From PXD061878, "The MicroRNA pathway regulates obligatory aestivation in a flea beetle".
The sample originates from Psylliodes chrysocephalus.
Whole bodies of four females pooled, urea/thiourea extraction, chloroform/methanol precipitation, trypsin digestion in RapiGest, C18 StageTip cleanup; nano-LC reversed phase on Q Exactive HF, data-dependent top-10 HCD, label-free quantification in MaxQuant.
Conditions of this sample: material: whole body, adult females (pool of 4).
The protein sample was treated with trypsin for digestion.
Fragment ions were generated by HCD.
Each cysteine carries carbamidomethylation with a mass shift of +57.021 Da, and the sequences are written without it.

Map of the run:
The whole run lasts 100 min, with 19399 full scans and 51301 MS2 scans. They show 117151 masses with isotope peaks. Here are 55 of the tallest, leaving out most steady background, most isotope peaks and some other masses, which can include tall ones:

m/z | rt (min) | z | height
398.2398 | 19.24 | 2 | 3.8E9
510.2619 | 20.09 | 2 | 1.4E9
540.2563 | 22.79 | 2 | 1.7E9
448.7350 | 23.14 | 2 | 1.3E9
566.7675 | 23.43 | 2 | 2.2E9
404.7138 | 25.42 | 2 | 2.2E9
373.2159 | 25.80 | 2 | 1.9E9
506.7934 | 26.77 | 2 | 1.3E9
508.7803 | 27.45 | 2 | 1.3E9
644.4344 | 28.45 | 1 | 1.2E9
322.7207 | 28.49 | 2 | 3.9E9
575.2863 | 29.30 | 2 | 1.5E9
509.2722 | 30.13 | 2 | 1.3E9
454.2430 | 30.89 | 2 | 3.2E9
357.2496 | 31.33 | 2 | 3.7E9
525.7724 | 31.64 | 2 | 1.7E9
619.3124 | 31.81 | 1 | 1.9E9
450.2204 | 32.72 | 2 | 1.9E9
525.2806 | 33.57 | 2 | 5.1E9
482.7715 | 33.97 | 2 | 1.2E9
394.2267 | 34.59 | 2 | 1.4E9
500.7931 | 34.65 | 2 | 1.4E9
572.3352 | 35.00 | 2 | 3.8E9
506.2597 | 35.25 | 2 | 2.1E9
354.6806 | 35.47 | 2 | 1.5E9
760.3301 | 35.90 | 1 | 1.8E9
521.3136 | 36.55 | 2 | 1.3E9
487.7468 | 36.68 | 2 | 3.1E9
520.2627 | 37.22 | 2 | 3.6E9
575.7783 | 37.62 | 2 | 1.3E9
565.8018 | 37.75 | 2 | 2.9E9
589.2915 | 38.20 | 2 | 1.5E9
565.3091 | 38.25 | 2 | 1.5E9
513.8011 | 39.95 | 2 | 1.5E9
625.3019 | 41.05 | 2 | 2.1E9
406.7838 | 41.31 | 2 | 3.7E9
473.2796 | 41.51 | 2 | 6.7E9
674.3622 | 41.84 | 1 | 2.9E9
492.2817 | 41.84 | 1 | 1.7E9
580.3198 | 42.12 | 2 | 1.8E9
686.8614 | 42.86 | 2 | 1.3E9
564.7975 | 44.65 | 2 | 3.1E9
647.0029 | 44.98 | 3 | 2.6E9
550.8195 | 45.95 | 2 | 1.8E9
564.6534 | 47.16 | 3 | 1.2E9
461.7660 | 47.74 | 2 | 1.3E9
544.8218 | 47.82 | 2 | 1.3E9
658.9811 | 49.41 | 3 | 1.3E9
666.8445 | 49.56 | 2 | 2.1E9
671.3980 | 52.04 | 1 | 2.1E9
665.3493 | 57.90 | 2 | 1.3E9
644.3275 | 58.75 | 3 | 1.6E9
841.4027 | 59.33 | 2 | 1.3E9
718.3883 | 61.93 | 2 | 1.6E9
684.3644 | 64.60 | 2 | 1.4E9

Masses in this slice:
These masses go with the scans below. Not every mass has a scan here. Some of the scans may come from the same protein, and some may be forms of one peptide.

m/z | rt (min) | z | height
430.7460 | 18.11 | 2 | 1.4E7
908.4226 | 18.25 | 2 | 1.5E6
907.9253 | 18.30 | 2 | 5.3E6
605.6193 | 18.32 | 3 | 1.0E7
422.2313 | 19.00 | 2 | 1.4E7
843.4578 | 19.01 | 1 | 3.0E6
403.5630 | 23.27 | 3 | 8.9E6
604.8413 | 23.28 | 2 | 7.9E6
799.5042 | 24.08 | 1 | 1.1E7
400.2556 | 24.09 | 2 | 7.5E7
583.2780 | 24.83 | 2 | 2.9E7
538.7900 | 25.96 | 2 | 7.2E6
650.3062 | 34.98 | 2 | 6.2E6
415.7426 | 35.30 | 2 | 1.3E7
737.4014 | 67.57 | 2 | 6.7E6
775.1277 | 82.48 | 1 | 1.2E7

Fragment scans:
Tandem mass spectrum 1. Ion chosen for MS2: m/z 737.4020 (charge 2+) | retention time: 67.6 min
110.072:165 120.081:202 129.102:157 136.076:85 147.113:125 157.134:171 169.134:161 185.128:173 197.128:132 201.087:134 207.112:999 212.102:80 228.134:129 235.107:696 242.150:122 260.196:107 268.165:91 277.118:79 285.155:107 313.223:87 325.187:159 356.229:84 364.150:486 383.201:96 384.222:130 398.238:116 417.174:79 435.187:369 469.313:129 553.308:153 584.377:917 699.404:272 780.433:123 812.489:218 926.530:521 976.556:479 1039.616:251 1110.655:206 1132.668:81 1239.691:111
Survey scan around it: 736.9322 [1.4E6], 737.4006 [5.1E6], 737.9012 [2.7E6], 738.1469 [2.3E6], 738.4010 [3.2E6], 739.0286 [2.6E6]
Top hit: SFEALNLDPNLLK
Probability correct: 0.99
Fragment ions:
y1: 147.113
y2: 260.196
y5: 584.377
y6: 699.404
y7: 812.489
y8: 926.530
y9: 1039.616
y10: 1110.655
y11: 1239.691
b2: 235.107
b3: 364.150
b4: 435.187
y1-H2O: 129.102
y4-H2O: 469.313
y7-NH3 2+: 398.238
b4-H2O: 417.174
a2: 207.112
internal AL-CO: 157.134
internal AL: 185.128
internal EA: 201.087
internal PN: 212.102
internal LN: 228.134
internal FE: 277.118
internal PNL: 325.187
Imm-F: 120.081

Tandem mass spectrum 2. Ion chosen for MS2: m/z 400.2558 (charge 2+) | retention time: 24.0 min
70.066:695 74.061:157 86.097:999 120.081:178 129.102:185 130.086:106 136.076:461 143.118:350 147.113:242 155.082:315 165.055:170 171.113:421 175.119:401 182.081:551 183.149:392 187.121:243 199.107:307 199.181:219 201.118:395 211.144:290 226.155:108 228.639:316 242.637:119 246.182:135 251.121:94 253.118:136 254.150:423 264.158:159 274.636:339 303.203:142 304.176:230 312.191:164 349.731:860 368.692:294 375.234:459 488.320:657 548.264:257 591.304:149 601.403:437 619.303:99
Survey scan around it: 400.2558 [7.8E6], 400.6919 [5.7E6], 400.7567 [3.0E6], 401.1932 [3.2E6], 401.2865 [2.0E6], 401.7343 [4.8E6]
Top hit: TPLIVTR
Probability correct: 0.99
Fragment ions:
y1: 175.119
y3: 375.234
y4: 488.320
y5: 601.403
y6 2+: 349.731
b2: 199.107
b3: 312.191
a1: 74.061
a2: 171.113
internal PL-CO: 183.149
internal PL: 211.144
Imm-P: 70.066
Imm-L/I: 86.097

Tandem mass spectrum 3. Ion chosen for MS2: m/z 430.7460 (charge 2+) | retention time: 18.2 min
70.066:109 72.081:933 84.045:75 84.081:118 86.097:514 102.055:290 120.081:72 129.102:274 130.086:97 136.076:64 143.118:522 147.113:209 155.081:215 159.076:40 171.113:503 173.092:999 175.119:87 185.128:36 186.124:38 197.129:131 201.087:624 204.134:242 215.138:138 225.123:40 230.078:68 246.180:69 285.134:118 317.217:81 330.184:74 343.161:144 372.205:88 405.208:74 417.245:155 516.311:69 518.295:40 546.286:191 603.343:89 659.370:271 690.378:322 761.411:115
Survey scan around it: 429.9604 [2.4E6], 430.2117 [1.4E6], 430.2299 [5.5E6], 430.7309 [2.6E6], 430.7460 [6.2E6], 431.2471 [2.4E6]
Top hit: VASSVLER
Probability correct: 0.99
Fragment ions:
y1: 175.119
y3: 417.245
y4: 516.311
y5: 603.343
y6: 690.378
y7: 761.411
b2: 171.113
y7-H2O 2+: 372.205
a2: 143.118
internal AS: 159.076
Imm-V: 72.081
Imm-E-H2O: 84.045
Imm-L/I: 86.097
Imm-E: 102.055

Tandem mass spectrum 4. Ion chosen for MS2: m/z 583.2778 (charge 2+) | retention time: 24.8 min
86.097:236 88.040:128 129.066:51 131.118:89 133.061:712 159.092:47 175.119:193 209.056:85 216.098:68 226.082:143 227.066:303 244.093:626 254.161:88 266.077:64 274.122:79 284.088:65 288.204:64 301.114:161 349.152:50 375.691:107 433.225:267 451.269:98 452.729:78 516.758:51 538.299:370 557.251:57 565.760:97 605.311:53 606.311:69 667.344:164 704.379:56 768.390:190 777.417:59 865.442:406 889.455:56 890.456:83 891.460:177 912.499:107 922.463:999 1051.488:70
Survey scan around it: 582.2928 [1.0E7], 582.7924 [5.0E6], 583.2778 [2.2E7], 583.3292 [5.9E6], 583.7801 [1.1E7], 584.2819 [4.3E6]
Top hit: DQGPTESYLR
Probability correct: 0.99
Fragment ions:
y1: 175.119
y2: 288.204
y3: 451.269
y4: 538.299
y5: 667.344
y6: 768.390
y7: 865.442
y7 2+: 433.225
y8: 922.463
b2: 244.093
b3: 301.114
y6-H2O 2+: 375.691
y8-H2O 2+: 452.729
y9-H2O 2+: 516.758
b2-H2O: 226.082
b2-NH3: 227.066
b3-NH3: 284.088
a1: 88.040
a2: 216.098
Imm-L/I: 86.097

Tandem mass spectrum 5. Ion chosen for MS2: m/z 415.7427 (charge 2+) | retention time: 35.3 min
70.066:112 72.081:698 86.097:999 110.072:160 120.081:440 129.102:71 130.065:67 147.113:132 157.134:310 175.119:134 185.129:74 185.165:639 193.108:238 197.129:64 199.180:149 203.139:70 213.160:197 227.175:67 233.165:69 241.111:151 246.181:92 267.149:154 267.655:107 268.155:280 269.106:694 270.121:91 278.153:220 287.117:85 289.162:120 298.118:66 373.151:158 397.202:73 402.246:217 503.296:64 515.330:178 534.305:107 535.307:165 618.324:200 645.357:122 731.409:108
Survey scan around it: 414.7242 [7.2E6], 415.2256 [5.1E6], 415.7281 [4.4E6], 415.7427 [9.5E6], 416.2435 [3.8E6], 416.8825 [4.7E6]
Top hit: VLDWAVK
Probability correct: 0.98
Fragment ions:
y1: 147.113
y2: 246.181
y4: 503.296
y5: 618.324
y6: 731.409
b2: 213.160
y1-H2O: 129.102
a2: 185.165
internal DWA: 373.151
Imm-V: 72.081
Imm-L/I: 86.097

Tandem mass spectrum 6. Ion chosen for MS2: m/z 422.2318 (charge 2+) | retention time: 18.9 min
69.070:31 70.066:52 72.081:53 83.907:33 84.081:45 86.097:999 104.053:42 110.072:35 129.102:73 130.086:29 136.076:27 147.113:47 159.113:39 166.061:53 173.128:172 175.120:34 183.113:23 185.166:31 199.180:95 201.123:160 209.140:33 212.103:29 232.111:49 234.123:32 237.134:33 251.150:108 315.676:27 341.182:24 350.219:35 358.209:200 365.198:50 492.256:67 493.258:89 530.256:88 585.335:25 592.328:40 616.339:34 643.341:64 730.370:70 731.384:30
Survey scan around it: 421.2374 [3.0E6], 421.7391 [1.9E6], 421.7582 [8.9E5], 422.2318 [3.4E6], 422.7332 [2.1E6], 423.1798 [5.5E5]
Top hit: ISIGDPNK
Probability correct: 0.99
Fragment ions:
y1: 147.113
y3: 358.209
y5: 530.256
y6: 643.341
y7: 730.370
b2: 201.123
y1-H2O: 129.102
y1-NH3: 130.086
y3-NH3: 341.182
b2-H2O: 183.113
a2: 173.128
internal PN: 212.103
Imm-P: 70.066
Imm-K-NH3: 84.081
Imm-L/I: 86.097

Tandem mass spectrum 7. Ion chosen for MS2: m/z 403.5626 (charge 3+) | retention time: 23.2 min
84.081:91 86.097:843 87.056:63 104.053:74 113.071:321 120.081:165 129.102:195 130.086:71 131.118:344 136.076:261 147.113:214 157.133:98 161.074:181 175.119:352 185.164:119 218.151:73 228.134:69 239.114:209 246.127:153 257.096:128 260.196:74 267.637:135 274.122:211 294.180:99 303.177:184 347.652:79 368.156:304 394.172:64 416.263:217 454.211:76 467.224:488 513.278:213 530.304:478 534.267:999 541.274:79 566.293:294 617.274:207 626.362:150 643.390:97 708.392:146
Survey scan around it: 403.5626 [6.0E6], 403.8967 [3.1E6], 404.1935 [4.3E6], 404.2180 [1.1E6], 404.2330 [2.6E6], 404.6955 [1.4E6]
Top hit: THEVVLNLQR
Probability correct: 0.99
Fragment ions:
y1: 175.119
y2: 303.177
y3: 416.263
y4: 530.304
y5: 643.390
b2: 239.114
b3: 368.156
b4: 467.224
b5: 566.293
y4-NH3: 513.278
y5-NH3: 626.362
internal LN: 228.134
Imm-L/I: 86.097
Imm-N: 87.056

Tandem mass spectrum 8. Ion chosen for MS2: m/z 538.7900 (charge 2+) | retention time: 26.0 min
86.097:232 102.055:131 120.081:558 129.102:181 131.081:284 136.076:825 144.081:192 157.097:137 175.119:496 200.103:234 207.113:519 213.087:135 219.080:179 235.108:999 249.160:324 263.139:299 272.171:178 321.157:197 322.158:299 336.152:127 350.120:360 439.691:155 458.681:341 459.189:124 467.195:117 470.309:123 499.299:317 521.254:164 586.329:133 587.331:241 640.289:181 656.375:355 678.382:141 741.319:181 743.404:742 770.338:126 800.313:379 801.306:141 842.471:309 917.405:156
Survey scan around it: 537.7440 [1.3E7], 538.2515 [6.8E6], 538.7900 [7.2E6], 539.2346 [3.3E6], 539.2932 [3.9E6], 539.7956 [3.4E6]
Top hit: YAVSGEVVPR
Probability correct: 0.99
Fragment ions:
y1: 175.119
y2: 272.171
y4: 470.309
y6: 656.375
y7: 743.404
y8: 842.471
b2: 235.108
a2: 207.113
Imm-E: 102.055
Imm-Y: 136.076

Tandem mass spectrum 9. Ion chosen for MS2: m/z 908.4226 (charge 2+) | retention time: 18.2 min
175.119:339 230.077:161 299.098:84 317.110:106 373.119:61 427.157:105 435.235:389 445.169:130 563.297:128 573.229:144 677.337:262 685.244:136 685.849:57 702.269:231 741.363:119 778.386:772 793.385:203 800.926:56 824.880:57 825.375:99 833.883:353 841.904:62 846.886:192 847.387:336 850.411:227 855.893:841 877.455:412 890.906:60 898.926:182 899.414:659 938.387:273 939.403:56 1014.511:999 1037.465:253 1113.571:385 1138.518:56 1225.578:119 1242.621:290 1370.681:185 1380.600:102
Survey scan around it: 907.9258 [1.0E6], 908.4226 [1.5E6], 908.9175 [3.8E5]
Top hit: DNSQQEVHVTNQPYR at M+1
Probability correct: 0.99
Fragment ions:
y1: 175.119
y3: 435.235
y4: 563.297
y5: 677.337
y6: 778.386
y7: 877.455
y8: 1014.511
y9: 1113.571
y10: 1242.621
y11: 1370.681
y11 2+: 685.849
y13 2+: 793.385
y14 2+: 850.411
b2: 230.077
b3: 317.110
b4: 445.169
b5: 573.229
b6: 702.269
b8: 938.387
b9: 1037.465
b10: 1138.518
b12: 1380.600
y12-NH3 2+: 741.363
y14-NH3 2+: 841.904
b3-H2O: 299.098
b4-H2O: 427.157
b6-NH3: 685.244
parent-H2O 2+: 898.926
parent-NH3 2+: 899.414

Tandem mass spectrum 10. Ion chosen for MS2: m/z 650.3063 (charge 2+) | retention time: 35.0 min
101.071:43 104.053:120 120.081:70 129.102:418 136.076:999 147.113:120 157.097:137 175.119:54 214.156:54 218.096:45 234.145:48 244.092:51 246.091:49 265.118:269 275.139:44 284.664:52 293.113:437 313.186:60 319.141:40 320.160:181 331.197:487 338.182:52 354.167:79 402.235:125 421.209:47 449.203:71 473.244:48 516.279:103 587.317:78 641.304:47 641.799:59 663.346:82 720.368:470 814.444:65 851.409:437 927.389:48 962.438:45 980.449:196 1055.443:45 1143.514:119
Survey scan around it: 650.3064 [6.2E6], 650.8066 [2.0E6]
Top hit: GVYEMGFNAPSK
Probability correct: 0.99
Fragment ions:
y1: 147.113
y2: 234.145
y3: 331.197
y4: 402.235
y5: 516.279
y6: 663.346
y7: 720.368
y8: 851.409
y9: 980.449
y10: 1143.514
b2: 157.097
b3: 320.160
b4: 449.203
y3-H2O: 313.186
y9-H2O: 962.438
a2: 129.102
a4: 421.209
parent-H2O 2+: 641.304
internal YE-CO: 265.118
internal YE: 293.113
internal GFN: 319.141
Imm-M: 104.053
Imm-F: 120.081
Imm-Y: 136.076
parent-H2O 2+ M+1: 641.799

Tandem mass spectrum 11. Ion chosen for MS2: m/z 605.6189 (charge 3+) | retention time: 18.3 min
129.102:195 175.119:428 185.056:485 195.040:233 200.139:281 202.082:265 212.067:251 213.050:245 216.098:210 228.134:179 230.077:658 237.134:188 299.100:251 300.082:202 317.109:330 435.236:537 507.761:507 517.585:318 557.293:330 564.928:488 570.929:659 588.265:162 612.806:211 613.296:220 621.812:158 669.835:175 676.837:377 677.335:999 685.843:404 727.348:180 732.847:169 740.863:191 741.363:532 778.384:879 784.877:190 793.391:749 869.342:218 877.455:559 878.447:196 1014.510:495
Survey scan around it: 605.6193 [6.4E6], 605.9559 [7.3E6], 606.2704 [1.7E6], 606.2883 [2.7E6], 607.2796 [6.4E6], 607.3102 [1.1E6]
Top hit: DNSQQEVHVTNQPYR
Probability correct: 0.99
Fragment ions:
y1: 175.119
y3: 435.236
y5: 677.335
y6: 778.384
y7: 877.455
y8: 1014.510
y8 2+: 507.761
y9 2+: 557.293
y10 2+: 621.812
y11 2+: 685.843
y13 2+: 793.391
b2: 230.077
b3: 317.109
y10-H2O 2+: 612.806
y10-NH3 2+: 613.296
y11-H2O 2+: 676.837
y12-H2O 2+: 740.863
y12-NH3 2+: 741.363
y13-NH3 2+: 784.877
b2-H2O: 212.067
b2-NH3: 213.050
b3-H2O: 299.100
b3-NH3: 300.082
a2: 202.082
internal SQ: 216.098
internal VH: 237.134

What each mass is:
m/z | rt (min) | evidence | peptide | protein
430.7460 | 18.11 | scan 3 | VASSVLER | PDZ domain-containing protein (A0A9P0GFR4)
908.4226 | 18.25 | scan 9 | DNSQQEVHVTNQPYR at M+1 | PDZ domain-containing protein (A0A9P0GFR4)
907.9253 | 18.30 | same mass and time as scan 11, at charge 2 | DNSQQEVHVTNQPYR | PDZ domain-containing protein (A0A9P0GFR4)
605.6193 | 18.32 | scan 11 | DNSQQEVHVTNQPYR | PDZ domain-containing protein (A0A9P0GFR4)
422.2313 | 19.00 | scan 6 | ISIGDPNK | PDZ domain-containing protein (A0A9P0GFR4)
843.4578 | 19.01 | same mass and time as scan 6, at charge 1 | ISIGDPNK | PDZ domain-containing protein (A0A9P0GFR4)
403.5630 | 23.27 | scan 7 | THEVVLNLQR | PDZ domain-containing protein (A0A9P0GFR4)
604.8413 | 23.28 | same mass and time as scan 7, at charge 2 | THEVVLNLQR | PDZ domain-containing protein (A0A9P0GFR4)
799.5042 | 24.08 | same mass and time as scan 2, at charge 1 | TPLIVTR | PDZ domain-containing protein (A0A9P0GFR4)
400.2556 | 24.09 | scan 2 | TPLIVTR | PDZ domain-containing protein (A0A9P0GFR4)
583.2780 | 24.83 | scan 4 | DQGPTESYLR | PDZ domain-containing protein (A0A9P0GFR4)
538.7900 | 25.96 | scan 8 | YAVSGEVVPR | RNA helicase (A0A9P0CRV1)
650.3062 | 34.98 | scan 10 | GVYEMGFNAPSK | RNA helicase (A0A9P0CRV1)
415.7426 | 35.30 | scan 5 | VLDWAVK | RNA helicase (A0A9P0CRV1)
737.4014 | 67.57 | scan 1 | SFEALNLDPNLLK | RNA helicase (A0A9P0CRV1)
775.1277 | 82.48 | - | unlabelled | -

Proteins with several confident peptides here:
- Scans 1, 5, 8 and 10: 4 peptides of RNA helicase (PSYICH_LOCUS6278, A0A9P0CRV1). These scans cover residues 78-102, 181-190 and 206-212 of its 467 residues.
- Scans 2, 3, 4, 6, 7, 9 and 11: 6 peptides of PDZ domain-containing protein (PSYICH_LOCUS9258, A0A9P0GFR4). These scans cover residues 4-13, 32-38, 157-171, 185-194 and 218-233 of its 355 residues.